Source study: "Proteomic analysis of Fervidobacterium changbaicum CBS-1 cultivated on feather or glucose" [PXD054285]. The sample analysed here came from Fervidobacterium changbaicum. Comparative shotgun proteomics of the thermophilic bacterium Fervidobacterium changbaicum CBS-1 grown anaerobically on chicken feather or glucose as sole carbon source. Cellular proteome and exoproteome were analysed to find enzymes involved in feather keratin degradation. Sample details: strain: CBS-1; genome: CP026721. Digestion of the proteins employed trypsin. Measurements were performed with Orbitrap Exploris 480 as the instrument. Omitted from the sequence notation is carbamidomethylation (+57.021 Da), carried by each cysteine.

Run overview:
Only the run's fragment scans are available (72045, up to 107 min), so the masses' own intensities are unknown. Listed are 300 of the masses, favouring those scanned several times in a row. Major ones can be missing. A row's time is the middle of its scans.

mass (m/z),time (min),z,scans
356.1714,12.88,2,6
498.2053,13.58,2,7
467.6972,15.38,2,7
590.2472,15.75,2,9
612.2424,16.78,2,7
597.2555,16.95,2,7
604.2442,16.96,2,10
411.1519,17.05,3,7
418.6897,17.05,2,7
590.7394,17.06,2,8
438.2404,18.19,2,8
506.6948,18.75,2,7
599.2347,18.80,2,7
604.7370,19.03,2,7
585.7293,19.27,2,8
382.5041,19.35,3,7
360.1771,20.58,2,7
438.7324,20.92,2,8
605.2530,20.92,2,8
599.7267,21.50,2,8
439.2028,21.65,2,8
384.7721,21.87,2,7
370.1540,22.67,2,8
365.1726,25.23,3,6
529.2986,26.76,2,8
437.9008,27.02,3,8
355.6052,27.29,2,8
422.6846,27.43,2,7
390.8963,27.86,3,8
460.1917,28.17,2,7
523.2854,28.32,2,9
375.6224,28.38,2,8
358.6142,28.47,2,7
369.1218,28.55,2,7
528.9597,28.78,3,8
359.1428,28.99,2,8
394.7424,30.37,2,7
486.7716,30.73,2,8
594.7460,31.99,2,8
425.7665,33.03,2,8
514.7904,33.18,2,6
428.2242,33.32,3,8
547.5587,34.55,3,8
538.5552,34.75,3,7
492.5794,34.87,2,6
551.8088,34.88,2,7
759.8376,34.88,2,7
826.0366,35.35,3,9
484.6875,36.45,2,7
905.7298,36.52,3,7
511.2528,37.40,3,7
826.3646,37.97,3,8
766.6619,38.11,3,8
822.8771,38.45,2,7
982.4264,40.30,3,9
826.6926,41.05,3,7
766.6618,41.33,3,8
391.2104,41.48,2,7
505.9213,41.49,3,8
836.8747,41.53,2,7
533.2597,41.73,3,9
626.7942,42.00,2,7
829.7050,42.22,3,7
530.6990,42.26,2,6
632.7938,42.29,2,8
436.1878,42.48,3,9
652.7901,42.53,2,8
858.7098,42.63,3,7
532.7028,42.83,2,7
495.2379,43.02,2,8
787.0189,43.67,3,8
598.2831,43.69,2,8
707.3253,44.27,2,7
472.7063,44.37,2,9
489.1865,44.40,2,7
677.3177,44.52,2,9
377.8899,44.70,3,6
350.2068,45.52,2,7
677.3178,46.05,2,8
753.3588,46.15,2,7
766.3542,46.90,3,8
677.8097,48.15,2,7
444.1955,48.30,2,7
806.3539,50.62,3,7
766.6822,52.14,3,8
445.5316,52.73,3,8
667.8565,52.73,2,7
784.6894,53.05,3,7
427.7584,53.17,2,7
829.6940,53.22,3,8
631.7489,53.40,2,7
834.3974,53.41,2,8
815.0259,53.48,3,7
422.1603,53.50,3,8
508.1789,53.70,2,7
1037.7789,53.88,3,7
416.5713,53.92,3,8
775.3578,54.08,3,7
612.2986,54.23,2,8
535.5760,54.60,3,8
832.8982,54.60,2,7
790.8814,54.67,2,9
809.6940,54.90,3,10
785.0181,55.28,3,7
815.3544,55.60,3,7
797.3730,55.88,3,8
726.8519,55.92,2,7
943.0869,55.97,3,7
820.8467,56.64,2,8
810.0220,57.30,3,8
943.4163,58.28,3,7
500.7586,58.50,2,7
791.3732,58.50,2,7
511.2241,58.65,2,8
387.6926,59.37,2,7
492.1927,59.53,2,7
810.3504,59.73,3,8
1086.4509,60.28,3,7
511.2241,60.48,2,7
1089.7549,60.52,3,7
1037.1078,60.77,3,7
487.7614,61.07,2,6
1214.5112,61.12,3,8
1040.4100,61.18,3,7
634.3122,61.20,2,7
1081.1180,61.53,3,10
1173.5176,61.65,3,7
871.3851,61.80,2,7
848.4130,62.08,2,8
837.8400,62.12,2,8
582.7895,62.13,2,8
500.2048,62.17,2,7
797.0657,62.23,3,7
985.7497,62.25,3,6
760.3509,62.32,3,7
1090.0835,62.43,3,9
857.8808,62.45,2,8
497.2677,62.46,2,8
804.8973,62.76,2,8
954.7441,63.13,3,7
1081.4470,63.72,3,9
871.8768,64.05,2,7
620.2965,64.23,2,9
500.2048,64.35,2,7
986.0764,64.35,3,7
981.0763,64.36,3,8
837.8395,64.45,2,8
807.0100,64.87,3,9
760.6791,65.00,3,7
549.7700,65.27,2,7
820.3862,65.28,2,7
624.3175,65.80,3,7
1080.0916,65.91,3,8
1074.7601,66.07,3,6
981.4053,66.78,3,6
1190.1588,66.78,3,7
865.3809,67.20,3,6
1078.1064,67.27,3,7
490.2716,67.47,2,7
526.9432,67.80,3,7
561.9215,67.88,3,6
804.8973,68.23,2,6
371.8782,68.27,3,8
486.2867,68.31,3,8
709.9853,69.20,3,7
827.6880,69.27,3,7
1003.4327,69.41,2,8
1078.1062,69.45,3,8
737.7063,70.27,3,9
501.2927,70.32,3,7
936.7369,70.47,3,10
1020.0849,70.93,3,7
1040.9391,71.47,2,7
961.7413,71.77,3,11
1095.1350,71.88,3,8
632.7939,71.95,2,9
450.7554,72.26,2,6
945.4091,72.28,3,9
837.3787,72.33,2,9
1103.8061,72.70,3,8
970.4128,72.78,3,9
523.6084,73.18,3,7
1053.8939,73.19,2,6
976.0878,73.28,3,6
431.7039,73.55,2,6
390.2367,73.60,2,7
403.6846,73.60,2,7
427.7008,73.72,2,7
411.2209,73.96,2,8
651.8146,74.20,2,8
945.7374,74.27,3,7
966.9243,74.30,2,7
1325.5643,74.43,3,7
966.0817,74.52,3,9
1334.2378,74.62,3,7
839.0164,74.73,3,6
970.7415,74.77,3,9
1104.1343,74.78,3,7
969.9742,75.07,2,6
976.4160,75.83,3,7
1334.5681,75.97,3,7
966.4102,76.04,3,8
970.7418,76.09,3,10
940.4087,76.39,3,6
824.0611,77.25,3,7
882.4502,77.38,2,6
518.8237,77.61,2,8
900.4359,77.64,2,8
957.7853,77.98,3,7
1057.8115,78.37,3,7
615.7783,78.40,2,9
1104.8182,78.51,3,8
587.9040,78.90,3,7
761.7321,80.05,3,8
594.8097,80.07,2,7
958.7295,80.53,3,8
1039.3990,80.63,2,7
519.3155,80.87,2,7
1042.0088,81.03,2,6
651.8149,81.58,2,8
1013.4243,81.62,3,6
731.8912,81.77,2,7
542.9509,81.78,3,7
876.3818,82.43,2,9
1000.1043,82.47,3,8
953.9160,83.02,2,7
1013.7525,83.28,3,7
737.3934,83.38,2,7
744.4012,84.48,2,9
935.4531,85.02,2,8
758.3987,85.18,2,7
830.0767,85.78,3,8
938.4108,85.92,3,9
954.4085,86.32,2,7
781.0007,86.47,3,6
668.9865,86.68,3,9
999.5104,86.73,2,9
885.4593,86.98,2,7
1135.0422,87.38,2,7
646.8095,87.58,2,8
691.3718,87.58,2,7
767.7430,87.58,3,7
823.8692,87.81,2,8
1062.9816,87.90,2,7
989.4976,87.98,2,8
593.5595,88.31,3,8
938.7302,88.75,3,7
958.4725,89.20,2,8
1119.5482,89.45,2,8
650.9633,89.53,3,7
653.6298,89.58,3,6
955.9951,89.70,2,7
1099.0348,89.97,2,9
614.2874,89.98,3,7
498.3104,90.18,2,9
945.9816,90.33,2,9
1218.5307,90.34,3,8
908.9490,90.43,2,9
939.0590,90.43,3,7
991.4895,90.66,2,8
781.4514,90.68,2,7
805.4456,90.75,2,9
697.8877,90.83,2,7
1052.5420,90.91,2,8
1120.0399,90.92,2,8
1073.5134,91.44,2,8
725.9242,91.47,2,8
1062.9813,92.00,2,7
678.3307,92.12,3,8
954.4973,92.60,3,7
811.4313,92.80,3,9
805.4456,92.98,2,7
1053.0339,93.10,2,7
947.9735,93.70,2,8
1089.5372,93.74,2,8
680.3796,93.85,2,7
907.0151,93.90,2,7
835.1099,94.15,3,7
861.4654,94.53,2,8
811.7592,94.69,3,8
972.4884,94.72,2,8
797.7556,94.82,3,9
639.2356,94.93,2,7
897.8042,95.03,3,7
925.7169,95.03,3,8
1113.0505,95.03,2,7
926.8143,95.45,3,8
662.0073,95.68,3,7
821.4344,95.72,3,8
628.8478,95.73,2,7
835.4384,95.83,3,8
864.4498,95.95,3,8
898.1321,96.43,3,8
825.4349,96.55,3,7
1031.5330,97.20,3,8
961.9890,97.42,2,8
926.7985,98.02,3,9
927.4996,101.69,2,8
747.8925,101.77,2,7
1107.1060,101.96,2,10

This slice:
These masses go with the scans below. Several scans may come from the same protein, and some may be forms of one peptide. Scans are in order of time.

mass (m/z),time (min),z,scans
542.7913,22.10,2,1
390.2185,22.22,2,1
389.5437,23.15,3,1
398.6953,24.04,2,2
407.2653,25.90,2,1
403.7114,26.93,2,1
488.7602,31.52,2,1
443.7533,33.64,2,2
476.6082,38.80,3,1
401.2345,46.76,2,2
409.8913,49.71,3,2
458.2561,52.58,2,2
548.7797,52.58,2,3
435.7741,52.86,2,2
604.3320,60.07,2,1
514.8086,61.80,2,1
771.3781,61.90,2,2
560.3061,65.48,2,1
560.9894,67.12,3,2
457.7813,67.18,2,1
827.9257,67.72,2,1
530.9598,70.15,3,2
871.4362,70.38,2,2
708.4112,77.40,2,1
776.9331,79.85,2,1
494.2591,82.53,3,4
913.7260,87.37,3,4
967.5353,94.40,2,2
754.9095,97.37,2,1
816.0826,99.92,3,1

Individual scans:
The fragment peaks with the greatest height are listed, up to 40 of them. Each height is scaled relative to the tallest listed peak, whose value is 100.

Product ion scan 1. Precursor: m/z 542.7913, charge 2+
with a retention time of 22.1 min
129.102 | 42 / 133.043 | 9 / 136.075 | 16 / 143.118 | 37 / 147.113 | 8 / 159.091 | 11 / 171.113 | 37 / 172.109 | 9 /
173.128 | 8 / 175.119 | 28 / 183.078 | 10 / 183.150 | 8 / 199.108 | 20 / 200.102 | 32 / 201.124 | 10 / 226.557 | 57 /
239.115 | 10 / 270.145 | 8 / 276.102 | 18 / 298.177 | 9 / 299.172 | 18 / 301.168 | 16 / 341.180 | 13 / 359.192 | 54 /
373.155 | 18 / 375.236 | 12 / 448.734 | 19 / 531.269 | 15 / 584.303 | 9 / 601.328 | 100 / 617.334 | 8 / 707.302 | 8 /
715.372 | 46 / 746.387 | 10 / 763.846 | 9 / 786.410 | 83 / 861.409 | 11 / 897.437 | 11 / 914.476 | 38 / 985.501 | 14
Best match: VAQANPESIR
Posterior probability: 99%
Other possibilities: none found
From: ABC transporter permease (CBS1_00735, A0ABX5QPT8)
Labelled peaks: 601.33 [y5], 786.41 [y7], 715.37 [y6], 914.48 [y8], 171.11 [b2], 143.12 [a2], 200.10 [internal-AQ], 175.12 [y1], 448.73 [y8-H2O++], 299.17 [b3], 301.17 [y5++], 985.50 [y9], 375.24 [y3], 897.44 [y8-NH3], 201.12 [internal-SI], 584.30 [y5-NH3], 172.11 [internal-AQ-CO], 173.13 [internal-SI-CO]

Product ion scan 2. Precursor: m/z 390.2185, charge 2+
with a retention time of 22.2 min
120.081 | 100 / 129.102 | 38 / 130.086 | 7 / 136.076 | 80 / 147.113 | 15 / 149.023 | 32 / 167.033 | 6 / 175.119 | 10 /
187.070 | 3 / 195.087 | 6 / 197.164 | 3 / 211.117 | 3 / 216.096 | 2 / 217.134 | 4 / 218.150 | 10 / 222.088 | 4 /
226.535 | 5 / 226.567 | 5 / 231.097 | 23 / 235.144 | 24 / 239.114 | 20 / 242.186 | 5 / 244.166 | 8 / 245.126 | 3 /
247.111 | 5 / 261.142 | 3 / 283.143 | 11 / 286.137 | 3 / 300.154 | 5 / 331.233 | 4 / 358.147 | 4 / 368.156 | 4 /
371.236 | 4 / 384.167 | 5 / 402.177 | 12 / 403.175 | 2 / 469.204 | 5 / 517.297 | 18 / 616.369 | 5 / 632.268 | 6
Best match: YVGEIAK
Posterior probability: 98%
Other possibilities: none found
From: ABC transporter substrate-binding protein (CBS1_09900, A0ABX5QUR6)
Labelled peaks: 136.08 [immonium Y], 129.10 [y1-H2O], 235.14 [a2], 517.30 [y5], 147.11 [y1], 218.15 [y2], 130.09 [y1-NH3], 616.37 [y6], 300.15 [internal-GEI], 331.23 [y3], 286.14 [internal-VGE], 245.13 [b2-H2O]

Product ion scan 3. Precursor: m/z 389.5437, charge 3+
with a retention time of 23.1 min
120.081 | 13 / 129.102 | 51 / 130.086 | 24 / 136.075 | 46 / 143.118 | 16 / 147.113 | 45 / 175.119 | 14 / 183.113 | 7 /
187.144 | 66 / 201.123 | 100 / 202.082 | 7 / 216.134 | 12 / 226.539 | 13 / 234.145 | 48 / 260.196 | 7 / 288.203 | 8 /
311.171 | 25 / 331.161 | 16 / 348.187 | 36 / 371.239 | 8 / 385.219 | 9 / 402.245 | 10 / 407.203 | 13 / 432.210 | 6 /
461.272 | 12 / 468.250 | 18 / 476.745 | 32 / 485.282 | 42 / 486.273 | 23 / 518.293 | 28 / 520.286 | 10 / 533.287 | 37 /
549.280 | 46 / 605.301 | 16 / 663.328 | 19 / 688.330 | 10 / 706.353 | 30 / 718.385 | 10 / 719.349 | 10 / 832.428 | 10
Best match: TIRDYGLNSK
Posterior probability: 99%
Other possibilities: none found
From: ABC transporter substrate-binding protein (CBS1_09900, A0ABX5QUR6)
Labelled peaks: 187.14 [a2], 129.10 [y1-H2O], 234.15 [y2], 136.08 [immonium Y], 147.11 [y1], 533.29 [y9++], 348.19 [y3], 476.75 [y8++], 706.35 [b6], 518.29 [y5], 130.09 [y1-NH3], 331.16 [y3-NH3], 216.13 [y2-H2O], 461.27 [y4], 385.22 [internal-IRD], 371.24 [b3], 202.08 [internal-NS]

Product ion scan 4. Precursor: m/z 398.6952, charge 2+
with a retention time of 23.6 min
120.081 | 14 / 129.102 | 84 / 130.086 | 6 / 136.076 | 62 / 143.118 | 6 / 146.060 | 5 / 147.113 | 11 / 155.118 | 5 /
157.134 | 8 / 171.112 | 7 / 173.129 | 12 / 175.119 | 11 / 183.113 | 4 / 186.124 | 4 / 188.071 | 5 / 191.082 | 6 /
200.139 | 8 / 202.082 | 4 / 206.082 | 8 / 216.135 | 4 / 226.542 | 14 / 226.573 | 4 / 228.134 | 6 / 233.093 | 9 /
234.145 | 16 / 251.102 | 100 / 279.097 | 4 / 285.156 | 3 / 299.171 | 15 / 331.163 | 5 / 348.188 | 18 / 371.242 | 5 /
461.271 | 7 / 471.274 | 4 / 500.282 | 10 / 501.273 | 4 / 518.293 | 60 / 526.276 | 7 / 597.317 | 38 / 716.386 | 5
Relative to scan 3, the neutral mass is about 370.23 Da lighter. The peaks in common include that scan's y1, y2, y3, y4 and y5.
Best match: DYGLNSK
Posterior probability: 99%
Other possibilities: none found
From: ABC transporter substrate-binding protein (CBS1_09900, A0ABX5QUR6)
Labelled peaks: 251.10 [a2], 129.10 [y1-H2O], 136.08 [immonium Y], 518.29 [y5], 348.19 [y3], 234.15 [y2], 147.11 [y1], 500.28 [y5-H2O], 200.14 [internal-LN-CO], 461.27 [y4], 171.11 [internal-GL], 130.09 [y1-NH3], 143.12 [internal-GL-CO], 228.13 [internal-LN], 331.16 [y3-NH3], 216.14 [y2-H2O], 279.10 [b2], 202.08 [internal-NS], 285.16 [internal-GLN]

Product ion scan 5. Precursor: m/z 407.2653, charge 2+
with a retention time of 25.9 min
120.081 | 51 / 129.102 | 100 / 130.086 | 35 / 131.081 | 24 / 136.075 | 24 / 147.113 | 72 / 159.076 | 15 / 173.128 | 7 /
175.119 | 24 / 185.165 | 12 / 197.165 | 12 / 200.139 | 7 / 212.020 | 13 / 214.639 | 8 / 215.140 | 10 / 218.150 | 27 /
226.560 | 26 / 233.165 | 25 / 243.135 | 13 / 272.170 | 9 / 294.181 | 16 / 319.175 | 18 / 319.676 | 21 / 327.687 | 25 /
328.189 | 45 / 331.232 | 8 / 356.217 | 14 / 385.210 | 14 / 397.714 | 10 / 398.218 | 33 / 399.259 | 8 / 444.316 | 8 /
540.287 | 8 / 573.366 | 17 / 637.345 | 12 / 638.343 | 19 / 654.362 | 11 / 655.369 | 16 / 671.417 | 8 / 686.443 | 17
Best match: no reliable match

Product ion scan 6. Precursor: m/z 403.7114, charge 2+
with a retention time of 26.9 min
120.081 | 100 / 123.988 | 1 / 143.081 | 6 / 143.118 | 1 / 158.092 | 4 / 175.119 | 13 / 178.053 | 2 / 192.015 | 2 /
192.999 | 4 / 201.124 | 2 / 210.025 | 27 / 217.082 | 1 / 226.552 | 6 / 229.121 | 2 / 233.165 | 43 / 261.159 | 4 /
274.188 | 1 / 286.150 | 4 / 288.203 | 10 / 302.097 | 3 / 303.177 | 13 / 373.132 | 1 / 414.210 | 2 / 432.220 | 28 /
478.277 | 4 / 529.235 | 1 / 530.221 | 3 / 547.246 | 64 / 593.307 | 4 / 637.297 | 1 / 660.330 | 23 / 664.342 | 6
Best match: AAADGFVR
Posterior probability: 98%
Other possibilities: none found
From: M23 family peptidase (CBS1_00950, A0ABX5QPQ8)
Labelled peaks: 120.08 [immonium F], 175.12 [y1], 143.08 [b2], 664.34 [y6], 158.09 [y1-NH3], 478.28 [y4], 593.31 [y5], 274.19 [y2]
Further peaks fit a co-eluting peptide: FLDEGAR [z=2] - 261.16 [b2], 303.18 [y3], 432.22 [y4], 547.25 [y5], 660.33 [y6]

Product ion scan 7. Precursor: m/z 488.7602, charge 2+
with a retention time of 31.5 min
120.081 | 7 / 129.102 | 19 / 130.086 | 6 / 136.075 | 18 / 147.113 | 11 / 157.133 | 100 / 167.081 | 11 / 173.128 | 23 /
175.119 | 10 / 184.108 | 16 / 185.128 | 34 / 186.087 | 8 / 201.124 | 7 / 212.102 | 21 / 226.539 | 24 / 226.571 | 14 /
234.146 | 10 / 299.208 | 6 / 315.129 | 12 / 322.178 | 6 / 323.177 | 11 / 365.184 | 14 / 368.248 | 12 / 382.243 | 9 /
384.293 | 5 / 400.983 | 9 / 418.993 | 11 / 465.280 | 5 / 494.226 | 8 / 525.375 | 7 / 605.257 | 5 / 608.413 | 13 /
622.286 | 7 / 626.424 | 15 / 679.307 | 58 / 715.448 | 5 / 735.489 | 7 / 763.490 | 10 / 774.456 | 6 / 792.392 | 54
Best match: AIIGQEMSK
Posterior probability: 99%
Other possibilities: none found
From: ABC transporter substrate-binding protein (CBS1_09900, A0ABX5QUR6)
Labelled peaks: 157.13 [a2], 679.31 [y6], 792.39 [y7], 185.13 [b2], 129.10 [y1-H2O], 365.18 [y3], 315.13 [internal-GQE], 147.11 [y1], 234.15 [y2], 494.23 [y4], 186.09 [internal-GQ], 622.29 [y5], 130.09 [y1-NH3], 465.28 [b5-H2O], 605.26 [y5-NH3]

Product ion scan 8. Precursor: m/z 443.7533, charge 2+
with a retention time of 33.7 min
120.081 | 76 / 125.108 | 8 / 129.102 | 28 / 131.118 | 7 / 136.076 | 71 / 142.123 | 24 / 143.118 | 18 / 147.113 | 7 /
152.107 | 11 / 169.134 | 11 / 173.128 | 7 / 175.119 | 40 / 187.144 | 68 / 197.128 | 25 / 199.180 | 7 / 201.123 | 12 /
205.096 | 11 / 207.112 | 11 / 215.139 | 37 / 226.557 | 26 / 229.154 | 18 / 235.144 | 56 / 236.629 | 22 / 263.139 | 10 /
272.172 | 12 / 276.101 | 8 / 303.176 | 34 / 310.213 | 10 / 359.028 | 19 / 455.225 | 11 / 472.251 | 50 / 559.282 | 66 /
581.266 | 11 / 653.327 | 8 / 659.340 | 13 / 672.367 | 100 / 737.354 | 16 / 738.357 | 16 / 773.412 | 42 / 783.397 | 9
Best match: unknown

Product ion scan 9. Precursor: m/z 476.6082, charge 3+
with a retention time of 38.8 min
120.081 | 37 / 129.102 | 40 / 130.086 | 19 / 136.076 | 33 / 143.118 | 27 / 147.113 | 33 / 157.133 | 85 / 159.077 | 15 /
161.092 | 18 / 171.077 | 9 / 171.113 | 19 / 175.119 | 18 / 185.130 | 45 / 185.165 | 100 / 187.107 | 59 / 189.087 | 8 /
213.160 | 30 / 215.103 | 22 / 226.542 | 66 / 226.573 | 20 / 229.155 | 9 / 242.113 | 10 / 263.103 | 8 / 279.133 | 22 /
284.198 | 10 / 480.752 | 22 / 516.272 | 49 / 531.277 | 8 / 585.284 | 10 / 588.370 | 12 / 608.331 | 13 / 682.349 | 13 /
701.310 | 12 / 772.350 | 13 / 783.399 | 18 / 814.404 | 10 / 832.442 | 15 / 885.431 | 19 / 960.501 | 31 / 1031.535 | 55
Best match: VIAIAGAEDKEAIK
Posterior probability: 99%
Other possibilities: none found
Labelled peaks: 185.17 [a2], 1031.54 [y10], 516.27 [y10++], 129.10 [y1-H2O], 147.11 [y1], 960.50 [y9], 213.16 [b2], 480.75 [y9++], 130.09 [y1-NH3], 832.44 [y7], 608.33 [y12++], 588.37 [y5], 284.20 [b3]

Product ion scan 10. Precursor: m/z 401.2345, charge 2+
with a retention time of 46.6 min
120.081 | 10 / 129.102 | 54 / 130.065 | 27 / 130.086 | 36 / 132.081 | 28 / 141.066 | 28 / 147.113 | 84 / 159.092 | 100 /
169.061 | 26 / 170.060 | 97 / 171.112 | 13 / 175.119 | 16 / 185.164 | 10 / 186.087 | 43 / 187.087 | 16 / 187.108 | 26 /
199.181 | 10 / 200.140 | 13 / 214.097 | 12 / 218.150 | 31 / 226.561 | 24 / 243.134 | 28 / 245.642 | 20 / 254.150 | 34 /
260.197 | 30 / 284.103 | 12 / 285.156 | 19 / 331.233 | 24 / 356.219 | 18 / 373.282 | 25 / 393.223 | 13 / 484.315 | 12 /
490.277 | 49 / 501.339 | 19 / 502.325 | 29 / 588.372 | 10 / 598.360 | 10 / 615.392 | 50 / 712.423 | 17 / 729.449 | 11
Best match: WNGILAK
Posterior probability: 99%
Other possibilities: none found
From: ABC transporter substrate-binding protein (CBS1_09900, A0ABX5QUR6)
Labelled peaks: 159.09 [immonium W], 147.11 [y1], 129.10 [y1-H2O], 130.09 [y1-NH3], 218.15 [y2], 331.23 [y3], 285.16 [internal-NGI], 501.34 [y5], 200.14 [y2-H2O], 284.10 [b2-NH3], 484.32 [y5-NH3], 598.36 [y6-NH3]

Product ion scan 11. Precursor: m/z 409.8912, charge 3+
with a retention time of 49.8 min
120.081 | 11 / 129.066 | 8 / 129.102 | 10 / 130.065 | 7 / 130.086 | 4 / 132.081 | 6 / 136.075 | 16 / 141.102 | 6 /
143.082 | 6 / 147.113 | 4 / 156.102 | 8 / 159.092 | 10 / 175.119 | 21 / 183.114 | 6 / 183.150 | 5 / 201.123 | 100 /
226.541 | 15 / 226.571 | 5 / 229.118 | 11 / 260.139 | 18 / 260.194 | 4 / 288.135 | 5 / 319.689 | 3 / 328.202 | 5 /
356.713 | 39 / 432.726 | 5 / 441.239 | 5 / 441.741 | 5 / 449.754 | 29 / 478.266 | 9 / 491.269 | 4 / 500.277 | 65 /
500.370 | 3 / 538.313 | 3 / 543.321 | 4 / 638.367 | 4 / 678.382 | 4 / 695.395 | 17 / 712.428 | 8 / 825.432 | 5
Best match: DITWGPNIRR
Posterior probability: 70%
Other possibilities: DITWGPNLRR - 25%
Leucine and isoleucine cannot be told apart here.
From: ABC transporter substrate-binding protein (CBS1_09900, A0ABX5QUR6)
Labelled peaks for the first candidate: 201.12 [a2], 500.28 [y8++], 356.71 [y6++], 449.75 [y7++], 175.12 [y1], 260.14 [internal-TW-CO], 695.40 [y6-NH3], 229.12 [b2], 159.09 [immonium W], 712.43 [y6], 441.74 [y7-NH3++ M+1], 441.24 [y7-NH3++], 328.20 [y5++], 288.14 [internal-TW], 638.37 [y5-NH3], 491.27 [y8-H2O++], 319.69 [y5-NH3++]

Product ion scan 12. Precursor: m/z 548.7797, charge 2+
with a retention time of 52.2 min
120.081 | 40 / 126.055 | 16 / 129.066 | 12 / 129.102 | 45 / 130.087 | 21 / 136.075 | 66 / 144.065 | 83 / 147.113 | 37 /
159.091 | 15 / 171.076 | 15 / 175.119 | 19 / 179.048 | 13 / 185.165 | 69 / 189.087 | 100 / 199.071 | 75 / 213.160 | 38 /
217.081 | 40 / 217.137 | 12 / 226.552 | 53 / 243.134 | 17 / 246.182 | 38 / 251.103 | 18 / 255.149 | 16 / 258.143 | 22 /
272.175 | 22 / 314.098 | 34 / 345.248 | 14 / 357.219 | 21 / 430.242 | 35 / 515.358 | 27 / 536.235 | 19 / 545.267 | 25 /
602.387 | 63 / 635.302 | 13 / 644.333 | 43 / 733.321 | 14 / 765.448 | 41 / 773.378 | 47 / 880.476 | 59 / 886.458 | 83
Best match: DTDYSGLVVK
Posterior probability: 99%
Other possibilities: none found
From: ABC transporter substrate-binding protein (CBS1_09900, A0ABX5QUR6)
Labelled peaks: 189.09 [a2], 199.07 [b2-H2O], 185.17 [internal-LV-CO], 136.08 [immonium Y], 602.39 [y6], 880.48 [y8], 129.10 [y1-H2O], 765.45 [y7], 217.08 [b2], 213.16 [internal-LV], 246.18 [y2], 147.11 [y1], 314.10 [b3-H2O], 515.36 [y5], 258.14 [internal-SGL], 130.09 [y1-NH3], 251.10 [internal-YS], 345.25 [y3]

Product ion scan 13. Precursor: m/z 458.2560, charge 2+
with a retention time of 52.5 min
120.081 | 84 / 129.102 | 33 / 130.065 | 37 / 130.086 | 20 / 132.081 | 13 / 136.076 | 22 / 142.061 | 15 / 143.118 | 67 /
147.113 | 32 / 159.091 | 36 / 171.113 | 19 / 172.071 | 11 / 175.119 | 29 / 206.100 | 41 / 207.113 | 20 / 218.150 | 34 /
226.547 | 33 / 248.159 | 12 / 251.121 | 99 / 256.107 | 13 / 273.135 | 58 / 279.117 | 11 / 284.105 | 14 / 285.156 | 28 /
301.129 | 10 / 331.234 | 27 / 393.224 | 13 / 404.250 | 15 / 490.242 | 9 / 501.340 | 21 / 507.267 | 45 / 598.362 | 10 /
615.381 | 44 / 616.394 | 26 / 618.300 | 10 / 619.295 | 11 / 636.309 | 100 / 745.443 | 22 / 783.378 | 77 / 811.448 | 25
Against scan 10, the neutral mass is about 114.04 Da heavier. Recurring here: scan 10's y1, y2, y3 and y5.
Best match: NWNGILAK
Posterior probability: 99%
Other possibilities: none found
From: ABC transporter substrate-binding protein (CBS1_09900, A0ABX5QUR6)
Labelled peaks: 273.14 [a2], 615.38 [y6], 159.09 [immonium W], 218.15 [y2], 129.10 [y1-H2O], 147.11 [y1], 285.16 [internal-NGI], 331.23 [y3], 501.34 [y5], 130.09 [y1-NH3], 284.11 [b2-NH3], 301.13 [b2], 598.36 [y6-NH3]

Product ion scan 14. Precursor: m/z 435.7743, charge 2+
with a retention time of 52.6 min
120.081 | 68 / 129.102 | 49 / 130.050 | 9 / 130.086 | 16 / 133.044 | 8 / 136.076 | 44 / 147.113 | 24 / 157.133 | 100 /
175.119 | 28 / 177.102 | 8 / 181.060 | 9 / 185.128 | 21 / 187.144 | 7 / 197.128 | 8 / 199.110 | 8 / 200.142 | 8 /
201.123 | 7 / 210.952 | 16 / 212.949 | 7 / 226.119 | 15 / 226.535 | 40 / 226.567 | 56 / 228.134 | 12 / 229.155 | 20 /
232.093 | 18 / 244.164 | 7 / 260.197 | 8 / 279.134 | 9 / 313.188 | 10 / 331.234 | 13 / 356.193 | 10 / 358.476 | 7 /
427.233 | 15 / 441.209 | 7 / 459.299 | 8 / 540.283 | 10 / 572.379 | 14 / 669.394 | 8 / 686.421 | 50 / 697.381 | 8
Best match: ALNLQALK
Posterior probability: 95%
Other possibilities: none found
From: DUF342 domain-containing protein (CBS1_04200, A0ABX5QRJ1)
Labelled peaks: 157.13 [a2], 686.42 [y6], 129.10 [y1-H2O], 147.11 [y1], 185.13 [b2], 130.09 [y1-NH3], 427.23 [internal-NLQA], 572.38 [y5], 331.23 [y3], 313.19 [internal-LQA], 356.19 [internal-NLQ], 260.20 [y2], 669.39 [y6-NH3]

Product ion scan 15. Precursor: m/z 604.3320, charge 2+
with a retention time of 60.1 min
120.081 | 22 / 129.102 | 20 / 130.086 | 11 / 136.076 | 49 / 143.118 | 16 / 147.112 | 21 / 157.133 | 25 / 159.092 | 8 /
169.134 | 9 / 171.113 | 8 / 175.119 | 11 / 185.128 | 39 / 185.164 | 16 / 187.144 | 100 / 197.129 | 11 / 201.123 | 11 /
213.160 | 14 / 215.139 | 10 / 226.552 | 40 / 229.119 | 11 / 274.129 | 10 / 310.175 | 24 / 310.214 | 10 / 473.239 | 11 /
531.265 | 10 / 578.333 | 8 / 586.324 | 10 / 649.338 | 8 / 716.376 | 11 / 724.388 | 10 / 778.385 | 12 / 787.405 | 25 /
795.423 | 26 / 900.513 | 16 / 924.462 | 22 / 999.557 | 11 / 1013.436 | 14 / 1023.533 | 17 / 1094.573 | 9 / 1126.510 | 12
Best match: IAVEAYTELAK
Posterior probability: 99%
Other possibilities: none found
From: M23 family peptidase (CBS1_00950, A0ABX5QPQ8)
Labelled peaks: 136.08 [immonium Y], 185.13 [b2], 795.42 [y7], 157.13 [a2], 924.46 [y8], 147.11 [y1], 129.10 [y1-H2O], 1023.53 [y9], 201.12 [y2-NH3], 130.09 [y1-NH3], 724.39 [y6], 1094.57 [y10]

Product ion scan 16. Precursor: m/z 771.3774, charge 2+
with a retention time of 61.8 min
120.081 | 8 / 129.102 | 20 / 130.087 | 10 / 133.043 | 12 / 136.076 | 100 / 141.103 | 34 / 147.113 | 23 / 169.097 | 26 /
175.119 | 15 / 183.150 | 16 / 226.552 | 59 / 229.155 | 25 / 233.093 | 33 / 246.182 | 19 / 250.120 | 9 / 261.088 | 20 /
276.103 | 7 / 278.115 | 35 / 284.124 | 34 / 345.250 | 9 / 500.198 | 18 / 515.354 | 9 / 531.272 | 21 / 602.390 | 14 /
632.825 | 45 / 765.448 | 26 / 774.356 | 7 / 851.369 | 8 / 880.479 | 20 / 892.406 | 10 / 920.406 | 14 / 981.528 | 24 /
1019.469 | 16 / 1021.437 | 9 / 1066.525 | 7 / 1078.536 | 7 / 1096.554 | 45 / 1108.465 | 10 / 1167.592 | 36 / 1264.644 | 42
Relative to scan 12, this peptide measures about 445.20 Da heavier. Shared peaks include that scan's y1, y2, y3, y5, y6, y7 and y8.
Best match: YNPADTDYSGLVVK
Posterior probability: 99%
Other possibilities: none found
From: ABC transporter substrate-binding protein (CBS1_09900, A0ABX5QUR6)
Labelled peaks: 136.08 [immonium Y], 1096.55 [y10], 632.83 [y12++], 1264.64 [y12], 1167.59 [y11], 278.12 [b2], 141.10 [internal-PA-CO], 284.12 [internal-PAD], 169.10 [internal-PA], 765.45 [y7], 229.16 [y2-NH3], 981.53 [y9], 147.11 [y1], 129.10 [y1-H2O], 261.09 [b2-NH3], 880.48 [y8], 246.18 [y2], 500.20 [internal-PADTD], 602.39 [y6], 130.09 [y1-NH3], 515.35 [y5], 345.25 [y3], 250.12 [a2], 1078.54 [y10-H2O]

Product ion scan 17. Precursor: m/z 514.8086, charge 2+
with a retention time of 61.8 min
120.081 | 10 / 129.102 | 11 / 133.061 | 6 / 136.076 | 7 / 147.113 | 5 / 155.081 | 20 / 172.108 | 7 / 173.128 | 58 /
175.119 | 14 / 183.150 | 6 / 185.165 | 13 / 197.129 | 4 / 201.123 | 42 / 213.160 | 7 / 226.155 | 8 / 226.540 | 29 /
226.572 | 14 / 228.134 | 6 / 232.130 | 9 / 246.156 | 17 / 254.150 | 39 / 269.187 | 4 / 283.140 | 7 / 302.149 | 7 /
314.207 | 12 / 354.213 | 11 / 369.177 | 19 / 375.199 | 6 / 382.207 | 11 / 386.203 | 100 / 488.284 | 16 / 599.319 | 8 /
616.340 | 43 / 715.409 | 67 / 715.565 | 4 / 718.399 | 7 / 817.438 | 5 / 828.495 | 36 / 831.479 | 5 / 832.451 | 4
Best match: SLIVQLEAR
Posterior probability: 99%
Other possibilities: none found
From: DUF342 domain-containing protein (CBS1_04200, A0ABX5QRJ1)
Labelled peaks: 715.41 [y6], 173.13 [a2], 616.34 [y5], 201.12 [b2], 828.50 [y7], 246.16 [y2], 488.28 [y4], 175.12 [y1], 185.17 [internal-IV-CO], 314.21 [b3], 599.32 [y5-NH3], 213.16 [internal-IV], 228.13 [internal-VQ], 375.20 [y3]

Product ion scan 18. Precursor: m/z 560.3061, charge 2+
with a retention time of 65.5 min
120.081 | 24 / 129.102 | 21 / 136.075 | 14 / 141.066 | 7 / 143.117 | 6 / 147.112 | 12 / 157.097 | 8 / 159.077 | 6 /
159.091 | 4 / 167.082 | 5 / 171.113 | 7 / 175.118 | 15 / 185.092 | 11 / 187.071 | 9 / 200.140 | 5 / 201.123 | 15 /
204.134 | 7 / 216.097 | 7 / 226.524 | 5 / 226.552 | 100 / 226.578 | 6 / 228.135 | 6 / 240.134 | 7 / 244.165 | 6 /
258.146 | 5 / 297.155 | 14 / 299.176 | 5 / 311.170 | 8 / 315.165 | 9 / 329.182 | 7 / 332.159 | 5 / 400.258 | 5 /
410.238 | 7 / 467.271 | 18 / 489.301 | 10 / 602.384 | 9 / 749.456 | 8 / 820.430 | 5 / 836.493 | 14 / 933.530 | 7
Best match: ADPSFITLAGK
Posterior probability: 99%
Other possibilities: none found
From: ABC transporter substrate-binding protein (CBS1_09900, A0ABX5QUR6)
Labelled peaks: 120.08 [immonium F], 129.10 [y1-H2O], 467.27 [y9++], 836.49 [y8], 147.11 [y1], 489.30 [y5], 187.07 [b2], 602.38 [y6], 749.46 [y7], 410.24 [y8-NH3++], 933.53 [y9], 204.13 [y2], 159.08 [a2], 332.16 [internal-PSF], 258.15 [y3-NH3]

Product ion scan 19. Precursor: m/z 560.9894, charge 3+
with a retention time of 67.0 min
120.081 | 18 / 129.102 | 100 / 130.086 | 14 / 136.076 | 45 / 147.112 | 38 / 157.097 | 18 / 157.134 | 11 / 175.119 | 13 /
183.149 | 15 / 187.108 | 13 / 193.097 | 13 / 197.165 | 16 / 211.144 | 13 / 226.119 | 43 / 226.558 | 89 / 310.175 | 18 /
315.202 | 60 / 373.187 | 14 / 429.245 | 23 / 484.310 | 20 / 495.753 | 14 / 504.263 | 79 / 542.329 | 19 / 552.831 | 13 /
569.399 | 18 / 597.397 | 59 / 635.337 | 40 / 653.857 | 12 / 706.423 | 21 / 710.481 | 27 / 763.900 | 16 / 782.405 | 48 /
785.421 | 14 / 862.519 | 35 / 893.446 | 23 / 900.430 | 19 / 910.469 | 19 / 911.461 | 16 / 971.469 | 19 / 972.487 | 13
Best match: KIELIIADDQLNPAK
Posterior probability: 99%
Other possibilities: none found
From: ABC transporter substrate-binding protein (CBS1_09900, A0ABX5QUR6)
Labelled peaks: 129.10 [y1-H2O], 315.20 [y3], 597.40 [b5], 147.11 [y1], 710.48 [b6], 429.25 [y4], 484.31 [b4], 900.43 [y8], 542.33 [y5], 971.47 [y9], 569.40 [a5], 785.42 [y7], 130.09 [y1-NH3]

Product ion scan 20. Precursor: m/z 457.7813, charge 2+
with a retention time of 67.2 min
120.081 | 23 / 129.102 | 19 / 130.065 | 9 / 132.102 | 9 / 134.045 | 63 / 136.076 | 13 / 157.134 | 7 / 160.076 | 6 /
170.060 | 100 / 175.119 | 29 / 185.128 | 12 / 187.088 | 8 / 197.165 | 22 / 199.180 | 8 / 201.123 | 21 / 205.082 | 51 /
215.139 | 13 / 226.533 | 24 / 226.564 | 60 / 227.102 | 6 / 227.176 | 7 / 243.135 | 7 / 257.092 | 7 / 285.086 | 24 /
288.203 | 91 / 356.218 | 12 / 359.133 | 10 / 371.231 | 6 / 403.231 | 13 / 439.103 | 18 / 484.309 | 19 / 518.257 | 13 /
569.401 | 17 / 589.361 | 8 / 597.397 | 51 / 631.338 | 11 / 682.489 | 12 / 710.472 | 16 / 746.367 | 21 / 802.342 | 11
Against scan 19, the neutral mass is about 766.40 Da lighter. Recurring here: that scan's b4, b5 and b6.
Best match: KIELIIAD
Posterior probability: 98%
Other possibilities: none found
From: ABC transporter substrate-binding protein (CBS1_09900, A0ABX5QUR6)
Labelled peaks: 134.05 [y1], 205.08 [y2], 597.40 [b5], 484.31 [b4], 569.40 [a5], 710.47 [b6], 356.22 [internal-IEL], 682.49 [a6], 371.23 [b3]

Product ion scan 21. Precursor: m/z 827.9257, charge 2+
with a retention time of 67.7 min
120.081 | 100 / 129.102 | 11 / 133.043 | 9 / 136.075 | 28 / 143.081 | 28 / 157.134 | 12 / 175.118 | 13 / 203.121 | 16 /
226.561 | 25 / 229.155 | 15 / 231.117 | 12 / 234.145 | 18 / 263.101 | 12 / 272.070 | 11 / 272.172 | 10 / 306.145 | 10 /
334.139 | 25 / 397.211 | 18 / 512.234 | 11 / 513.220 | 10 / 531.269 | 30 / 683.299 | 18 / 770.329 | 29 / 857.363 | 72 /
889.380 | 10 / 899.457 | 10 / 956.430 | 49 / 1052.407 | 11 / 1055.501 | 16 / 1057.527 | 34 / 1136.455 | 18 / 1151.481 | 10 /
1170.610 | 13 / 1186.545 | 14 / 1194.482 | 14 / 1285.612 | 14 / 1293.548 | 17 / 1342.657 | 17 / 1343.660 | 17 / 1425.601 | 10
Best match: ALQGDLGTSITYYPR
Posterior probability: 90%
Other possibilities: none found
From: ABC transporter permease (CBS1_00735, A0ABX5QPT8)
Labelled peaks: 1057.53 [y9], 136.08 [immonium Y], 1343.66 [y12 M+1], 1342.66 [y12], 1170.61 [y10], 175.12 [y1], 157.13 [a2], 899.46 [y7], 272.17 [y2]
Further peaks fit a co-eluting peptide: AAFDYAM[+15.9949]DHGVVMVVSSGNDYSK [z=3] - 143.08 [b2], 234.15 [y2], 512.23 [y4], 683.30 [y6], 770.33 [y7], 857.36 [y8], 956.43 [y9], 1055.50 [y10], 1194.48 [b11], 1293.55 [b12]

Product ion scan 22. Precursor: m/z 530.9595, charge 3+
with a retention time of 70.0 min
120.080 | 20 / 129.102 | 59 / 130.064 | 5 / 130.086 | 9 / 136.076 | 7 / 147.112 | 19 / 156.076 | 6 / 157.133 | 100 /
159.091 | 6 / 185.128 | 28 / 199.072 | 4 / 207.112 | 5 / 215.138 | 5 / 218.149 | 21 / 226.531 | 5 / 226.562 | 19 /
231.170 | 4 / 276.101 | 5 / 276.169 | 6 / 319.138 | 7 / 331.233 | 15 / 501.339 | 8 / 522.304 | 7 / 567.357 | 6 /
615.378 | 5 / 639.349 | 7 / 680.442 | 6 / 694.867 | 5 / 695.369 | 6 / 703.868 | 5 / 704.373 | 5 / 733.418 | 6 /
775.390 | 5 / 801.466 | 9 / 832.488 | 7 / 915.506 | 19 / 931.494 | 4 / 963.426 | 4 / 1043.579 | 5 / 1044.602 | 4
Against scan 13, the neutral mass is about 675.36 Da heavier. Shared peaks include scan 13's y1, y2, y3, y5 and y6.
Best match: ALESFKNWNGILAK
Posterior probability: 99%
Other possibilities: none found
From: ABC transporter substrate-binding protein (CBS1_09900, A0ABX5QUR6)
Labelled peaks: 157.13 [a2], 129.10 [y1-H2O], 185.13 [b2], 218.15 [y2], 120.08 [immonium F], 147.11 [y1], 915.51 [y8], 331.23 [y3], 130.09 [y1-NH3], 801.47 [y7], 501.34 [y5], 522.30 [y9++], 639.35 [y11++], 695.37 [y12-NH3++], 159.09 [immonium W], 276.17 [internal-FK], 694.87 [y12-H2O++], 704.37 [y12++ M+1], 615.38 [y6], 1043.58 [y9], 703.87 [y12++]

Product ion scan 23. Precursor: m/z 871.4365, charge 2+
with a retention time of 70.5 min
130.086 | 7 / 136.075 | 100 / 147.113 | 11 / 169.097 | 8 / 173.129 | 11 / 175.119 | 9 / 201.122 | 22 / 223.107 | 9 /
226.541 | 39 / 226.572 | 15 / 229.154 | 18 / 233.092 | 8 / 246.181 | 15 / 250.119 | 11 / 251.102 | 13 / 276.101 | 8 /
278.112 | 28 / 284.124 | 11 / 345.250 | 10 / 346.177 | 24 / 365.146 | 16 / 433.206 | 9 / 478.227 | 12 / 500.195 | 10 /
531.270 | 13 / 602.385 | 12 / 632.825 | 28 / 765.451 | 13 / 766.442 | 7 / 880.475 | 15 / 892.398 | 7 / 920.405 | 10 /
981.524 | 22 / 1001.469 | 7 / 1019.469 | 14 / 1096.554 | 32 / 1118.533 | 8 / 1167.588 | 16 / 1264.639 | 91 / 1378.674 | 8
Relative to scan 16, the neutral mass is about 200.12 Da heavier. Recurring here: that scan's y6, y7, y8, y9, y10, y11, y12 and y12++. Shifted by that mass: scan 16's b2 to 478.23 (b4 here).
Best match: ISYNPADTDYSGLVVK
Posterior probability: 99%
Other possibilities: none found
From: ABC transporter substrate-binding protein (CBS1_09900, A0ABX5QUR6)
Labelled peaks: 136.08 [immonium Y], 1264.64 [y12], 1096.55 [y10], 278.11 [internal-YN], 632.83 [y12++], 346.18 [b3-H2O], 201.12 [b2], 981.52 [y9], 229.15 [y2-NH3], 365.15 [internal-SYN], 1167.59 [y11], 880.48 [y8], 246.18 [y2], 765.45 [y7], 251.10 [internal-SY], 602.39 [y6], 478.23 [b4], 173.13 [a2], 250.12 [internal-YN-CO], 147.11 [y1], 284.12 [internal-PAD], 500.20 [internal-PADTD], 345.25 [y3], 223.11 [internal-SY-CO], 169.10 [internal-PA], 1378.67 [y13], 233.09 [internal-SY-H2O], 130.09 [y1-NH3]

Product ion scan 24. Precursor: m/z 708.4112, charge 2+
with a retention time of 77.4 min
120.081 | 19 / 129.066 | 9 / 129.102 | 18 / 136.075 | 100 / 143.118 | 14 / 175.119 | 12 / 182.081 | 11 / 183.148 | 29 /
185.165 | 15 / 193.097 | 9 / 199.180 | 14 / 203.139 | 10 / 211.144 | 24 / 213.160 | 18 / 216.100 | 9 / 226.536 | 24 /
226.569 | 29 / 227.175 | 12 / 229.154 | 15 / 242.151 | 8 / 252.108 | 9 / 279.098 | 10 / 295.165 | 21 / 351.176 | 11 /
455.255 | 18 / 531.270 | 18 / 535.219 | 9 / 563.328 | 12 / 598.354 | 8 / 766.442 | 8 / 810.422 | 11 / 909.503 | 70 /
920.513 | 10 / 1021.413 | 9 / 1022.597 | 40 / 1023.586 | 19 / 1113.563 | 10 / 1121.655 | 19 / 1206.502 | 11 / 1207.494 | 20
Best match: LLEKNPDVIVIY
Posterior probability: 99%
Other possibilities: none found
From: ABC transporter substrate-binding protein (CBS1_09900, A0ABX5QUR6)
Labelled peaks: 136.08 [immonium Y], 909.50 [b8], 295.17 [y2], 1121.66 [b10], 455.26 [b8++], 213.16 [internal-VI], 185.17 [internal-VI-CO], 199.18 [a2], 227.18 [b2], 182.08 [y1], 598.35 [b5]

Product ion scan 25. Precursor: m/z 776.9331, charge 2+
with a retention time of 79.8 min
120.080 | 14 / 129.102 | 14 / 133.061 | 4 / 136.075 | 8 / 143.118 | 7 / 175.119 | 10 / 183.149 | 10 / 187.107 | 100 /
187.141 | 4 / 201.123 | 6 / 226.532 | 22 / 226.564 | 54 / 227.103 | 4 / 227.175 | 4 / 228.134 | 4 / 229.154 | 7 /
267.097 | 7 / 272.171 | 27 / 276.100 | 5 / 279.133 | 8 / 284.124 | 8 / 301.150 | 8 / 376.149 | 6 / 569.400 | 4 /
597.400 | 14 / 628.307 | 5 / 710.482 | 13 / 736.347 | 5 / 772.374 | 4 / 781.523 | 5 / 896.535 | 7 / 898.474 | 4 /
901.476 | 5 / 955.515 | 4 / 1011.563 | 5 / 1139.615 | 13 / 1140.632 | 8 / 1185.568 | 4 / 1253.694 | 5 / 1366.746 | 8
Relative to scan 19, this peptide measures about 128.09 Da lighter. The peaks in common include that scan's b5 and b6. Shifted by that mass: scan 19's y3 to 187.11 (y2 here), y4 to 301.15 (y3 here).
Best match: KIELIIADDQLNPA
Posterior probability: 99%
Other possibilities: none found
From: ABC transporter substrate-binding protein (CBS1_09900, A0ABX5QUR6)
Labelled peaks: 187.11 [y2], 597.40 [b5], 710.48 [b6], 1139.62 [b10], 284.12 [y3-NH3], 1366.75 [b12], 301.15 [y3], 896.54 [b8], 1011.56 [b9], 781.52 [b7], 569.40 [a5]

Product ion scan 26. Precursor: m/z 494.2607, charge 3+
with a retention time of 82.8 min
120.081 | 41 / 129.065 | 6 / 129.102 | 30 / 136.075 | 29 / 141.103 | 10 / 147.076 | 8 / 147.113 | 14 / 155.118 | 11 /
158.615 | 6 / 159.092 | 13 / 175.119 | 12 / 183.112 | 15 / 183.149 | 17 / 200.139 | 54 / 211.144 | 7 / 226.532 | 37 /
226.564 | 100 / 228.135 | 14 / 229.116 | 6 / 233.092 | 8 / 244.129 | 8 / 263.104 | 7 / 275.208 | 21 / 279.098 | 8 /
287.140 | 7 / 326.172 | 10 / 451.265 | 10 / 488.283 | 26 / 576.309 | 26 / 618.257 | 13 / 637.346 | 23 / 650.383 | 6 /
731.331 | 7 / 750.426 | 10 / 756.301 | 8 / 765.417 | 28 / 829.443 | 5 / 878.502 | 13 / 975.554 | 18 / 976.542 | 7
Best match: NIYDPLDFIDKK
Posterior probability: 99%
Other possibilities: none found
From: M23 family peptidase (CBS1_00950, A0ABX5QPQ8)
Labelled peaks: 200.14 [a2], 120.08 [immonium F], 129.10 [y1-H2O], 136.08 [immonium Y], 765.42 [y6], 488.28 [y8++], 275.21 [y2], 975.55 [y8], 228.14 [b2], 147.11 [y1], 878.50 [y7], 326.17 [internal-DPL], 650.38 [y5]

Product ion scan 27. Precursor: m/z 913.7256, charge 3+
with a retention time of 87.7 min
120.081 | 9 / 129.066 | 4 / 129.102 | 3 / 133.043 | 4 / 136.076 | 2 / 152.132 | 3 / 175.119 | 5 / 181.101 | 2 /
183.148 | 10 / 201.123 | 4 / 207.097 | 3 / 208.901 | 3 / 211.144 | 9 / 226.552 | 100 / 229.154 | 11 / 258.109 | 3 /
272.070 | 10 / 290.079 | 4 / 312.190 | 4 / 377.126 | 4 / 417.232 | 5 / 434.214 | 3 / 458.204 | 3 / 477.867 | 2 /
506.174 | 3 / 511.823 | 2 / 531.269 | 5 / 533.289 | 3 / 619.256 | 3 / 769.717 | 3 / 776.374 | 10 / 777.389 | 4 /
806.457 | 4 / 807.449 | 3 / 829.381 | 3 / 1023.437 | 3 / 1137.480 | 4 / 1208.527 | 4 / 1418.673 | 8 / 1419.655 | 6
Best match: no peptide assigned

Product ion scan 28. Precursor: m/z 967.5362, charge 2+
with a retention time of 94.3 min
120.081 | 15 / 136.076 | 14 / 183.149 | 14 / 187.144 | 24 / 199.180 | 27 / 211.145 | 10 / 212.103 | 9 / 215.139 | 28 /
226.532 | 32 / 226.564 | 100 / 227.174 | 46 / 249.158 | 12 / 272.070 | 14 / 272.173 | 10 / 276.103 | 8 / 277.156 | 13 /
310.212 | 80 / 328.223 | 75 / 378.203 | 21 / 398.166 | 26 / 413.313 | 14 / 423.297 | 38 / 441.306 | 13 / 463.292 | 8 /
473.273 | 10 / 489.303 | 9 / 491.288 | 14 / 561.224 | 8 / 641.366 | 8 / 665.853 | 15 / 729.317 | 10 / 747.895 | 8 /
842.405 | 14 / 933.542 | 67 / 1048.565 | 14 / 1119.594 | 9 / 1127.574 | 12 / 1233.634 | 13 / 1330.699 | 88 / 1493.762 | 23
Best match: IITIYPNADPSFITLAGK
Posterior probability: 99%
Other possibilities: none found
From: ABC transporter substrate-binding protein (CBS1_09900, A0ABX5QUR6)
Labelled peaks: 1330.70 [y13], 310.21 [b3-H2O], 328.22 [b3], 933.54 [y9], 227.17 [b2], 423.30 [b4-H2O], 215.14 [internal-IT], 199.18 [a2], 398.17 [internal-PNAD], 187.14 [internal-IT-CO], 1493.76 [y14], 378.20 [internal-TIY], 120.08 [immonium F], 665.85 [y13++], 136.08 [immonium Y], 1048.57 [y10], 491.29 [internal-ITIY], 413.31 [a4], 441.31 [b4], 1233.63 [y12], 277.16 [internal-IY], 249.16 [internal-IY-CO], 489.30 [y5], 1119.59 [y11], 212.10 [internal-PN]

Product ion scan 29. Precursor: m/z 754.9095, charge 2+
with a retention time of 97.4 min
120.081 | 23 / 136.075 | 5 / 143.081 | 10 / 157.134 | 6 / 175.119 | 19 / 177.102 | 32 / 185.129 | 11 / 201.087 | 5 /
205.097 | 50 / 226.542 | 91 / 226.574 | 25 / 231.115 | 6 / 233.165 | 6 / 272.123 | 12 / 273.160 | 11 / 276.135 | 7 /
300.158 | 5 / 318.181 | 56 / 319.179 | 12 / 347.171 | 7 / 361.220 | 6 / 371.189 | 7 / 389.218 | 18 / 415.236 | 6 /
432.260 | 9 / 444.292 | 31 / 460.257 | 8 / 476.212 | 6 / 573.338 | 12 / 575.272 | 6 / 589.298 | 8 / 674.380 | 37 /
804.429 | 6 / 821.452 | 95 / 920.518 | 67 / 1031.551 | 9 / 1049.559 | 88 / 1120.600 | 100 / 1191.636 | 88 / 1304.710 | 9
Best match: GFIAAEVFTEGLVR
Posterior probability: 99%
Other possibilities: none found
From: ABC transporter substrate-binding protein (CBS1_09900, A0ABX5QUR6)
Labelled peaks: 1120.60 [y10], 821.45 [y7], 1191.64 [y11], 1049.56 [y9], 920.52 [y8], 318.18 [b3], 205.10 [b2], 674.38 [y6], 177.10 [a2], 444.29 [y4], 120.08 [immonium F], 175.12 [y1], 389.22 [b4], 573.34 [y5], 272.12 [internal-AAE], 185.13 [internal-IA], 143.08 [internal-AA], 1031.55 [y9-H2O], 1304.71 [y12], 432.26 [a5], 589.30 [b6], 460.26 [b5], 371.19 [internal-AAEV], 157.13 [internal-IA-CO], 361.22 [a4], 804.43 [y7-NH3], 300.16 [internal-AEV], 201.09 [internal-AE]

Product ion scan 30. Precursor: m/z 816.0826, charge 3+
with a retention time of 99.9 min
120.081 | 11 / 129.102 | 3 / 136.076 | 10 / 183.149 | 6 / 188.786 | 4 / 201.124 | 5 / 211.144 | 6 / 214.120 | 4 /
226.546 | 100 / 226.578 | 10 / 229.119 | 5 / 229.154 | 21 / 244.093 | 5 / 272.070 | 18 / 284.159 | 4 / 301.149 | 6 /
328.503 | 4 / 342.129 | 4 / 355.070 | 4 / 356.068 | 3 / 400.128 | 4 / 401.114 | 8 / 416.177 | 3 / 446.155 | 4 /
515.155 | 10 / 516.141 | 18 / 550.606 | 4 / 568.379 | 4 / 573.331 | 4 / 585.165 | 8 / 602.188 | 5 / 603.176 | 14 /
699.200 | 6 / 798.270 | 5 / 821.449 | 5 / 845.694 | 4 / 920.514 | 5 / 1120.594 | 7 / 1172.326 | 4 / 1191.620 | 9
Compared with scan 29, the neutral mass is about 937.42 Da heavier. Recurring here: that scan's y5, y7, y8, y10 and y11.
Best match: EVMSSYAVAGFIAAEVFTEGLVR
Posterior probability: 90%
Other possibilities: none found
From: ABC transporter substrate-binding protein (CBS1_09900, A0ABX5QUR6)
Labelled peaks: 120.08 [immonium F], 136.08 [immonium Y], 1191.62 [y11], 1120.59 [y10], 821.45 [y7], 201.12 [a2], 920.51 [y8], 229.12 [b2], 573.33 [y5]

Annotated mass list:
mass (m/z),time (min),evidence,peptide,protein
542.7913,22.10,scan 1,VAQANPESIR,ABC transporter permease (A0ABX5QPT8)
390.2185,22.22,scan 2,YVGEIAK,ABC transporter substrate-binding protein (A0ABX5QUR6)
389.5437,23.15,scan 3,TIRDYGLNSK,ABC transporter substrate-binding protein (A0ABX5QUR6)
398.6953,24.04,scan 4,DYGLNSK,ABC transporter substrate-binding protein (A0ABX5QUR6)
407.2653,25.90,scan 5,unassigned,-
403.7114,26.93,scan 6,AAADGFVR,M23 family peptidase (A0ABX5QPQ8)
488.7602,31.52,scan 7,AIIGQEMSK,ABC transporter substrate-binding protein (A0ABX5QUR6)
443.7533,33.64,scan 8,unassigned,-
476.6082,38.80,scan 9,VIAIAGAEDKEAIK,-
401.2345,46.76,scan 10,WNGILAK,ABC transporter substrate-binding protein (A0ABX5QUR6)
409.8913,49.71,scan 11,DITWGPNIRR (I or L uncertain),ABC transporter substrate-binding protein (A0ABX5QUR6)
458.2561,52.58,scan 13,NWNGILAK,ABC transporter substrate-binding protein (A0ABX5QUR6)
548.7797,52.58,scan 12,DTDYSGLVVK,ABC transporter substrate-binding protein (A0ABX5QUR6)
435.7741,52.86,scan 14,ALNLQALK,DUF342 domain-containing protein (A0ABX5QRJ1)
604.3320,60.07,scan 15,IAVEAYTELAK,M23 family peptidase (A0ABX5QPQ8)
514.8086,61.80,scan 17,SLIVQLEAR,DUF342 domain-containing protein (A0ABX5QRJ1)
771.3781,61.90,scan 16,YNPADTDYSGLVVK,ABC transporter substrate-binding protein (A0ABX5QUR6)
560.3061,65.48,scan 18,ADPSFITLAGK,ABC transporter substrate-binding protein (A0ABX5QUR6)
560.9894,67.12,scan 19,KIELIIADDQLNPAK,ABC transporter substrate-binding protein (A0ABX5QUR6)
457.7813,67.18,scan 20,KIELIIAD,ABC transporter substrate-binding protein (A0ABX5QUR6)
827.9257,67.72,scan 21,ALQGDLGTSITYYPR,ABC transporter permease (A0ABX5QPT8)
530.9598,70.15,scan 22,ALESFKNWNGILAK,ABC transporter substrate-binding protein (A0ABX5QUR6)
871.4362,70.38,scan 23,ISYNPADTDYSGLVVK,ABC transporter substrate-binding protein (A0ABX5QUR6)
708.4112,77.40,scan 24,LLEKNPDVIVIY,ABC transporter substrate-binding protein (A0ABX5QUR6)
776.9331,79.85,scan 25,KIELIIADDQLNPA,ABC transporter substrate-binding protein (A0ABX5QUR6)
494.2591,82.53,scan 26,NIYDPLDFIDKK,M23 family peptidase (A0ABX5QPQ8)
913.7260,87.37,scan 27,unassigned,-
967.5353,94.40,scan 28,IITIYPNADPSFITLAGK,ABC transporter substrate-binding protein (A0ABX5QUR6)
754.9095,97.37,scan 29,GFIAAEVFTEGLVR,ABC transporter substrate-binding protein (A0ABX5QUR6)
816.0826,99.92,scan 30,EVMSSYAVAGFIAAEVFTEGLVR,ABC transporter substrate-binding protein (A0ABX5QUR6)

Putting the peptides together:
- Scans 1 and 21: 2 peptides of ABC transporter permease (CBS1_00735, A0ABX5QPT8). These scans cover residues 50-59 and 86-100 of its 338 residues.
- Scans 2, 3, 4, 7, 10, 11, 12, 13, 16, 18, 19, 20, 22, 23, 24, 25, 28, 29 and 30: 19 peptides of ABC transporter substrate-binding protein (CBS1_09900, A0ABX5QUR6). These scans cover residues 41-49, 68-82, 157-163, 199-226, 238-265, 304-326 and 339-362 of its 386 residues.
- Scans 6, 15 and 26: 3 peptides of M23 family peptidase (CBS1_00950, A0ABX5QPQ8). These scans cover residues 73-80, 174-185 and 223-233 of its 332 residues.
- Scans 14 and 17: 2 peptides of DUF342 domain-containing protein (CBS1_04200, A0ABX5QRJ1). These scans cover residues 464-472 and 534-541 of its 550 residues.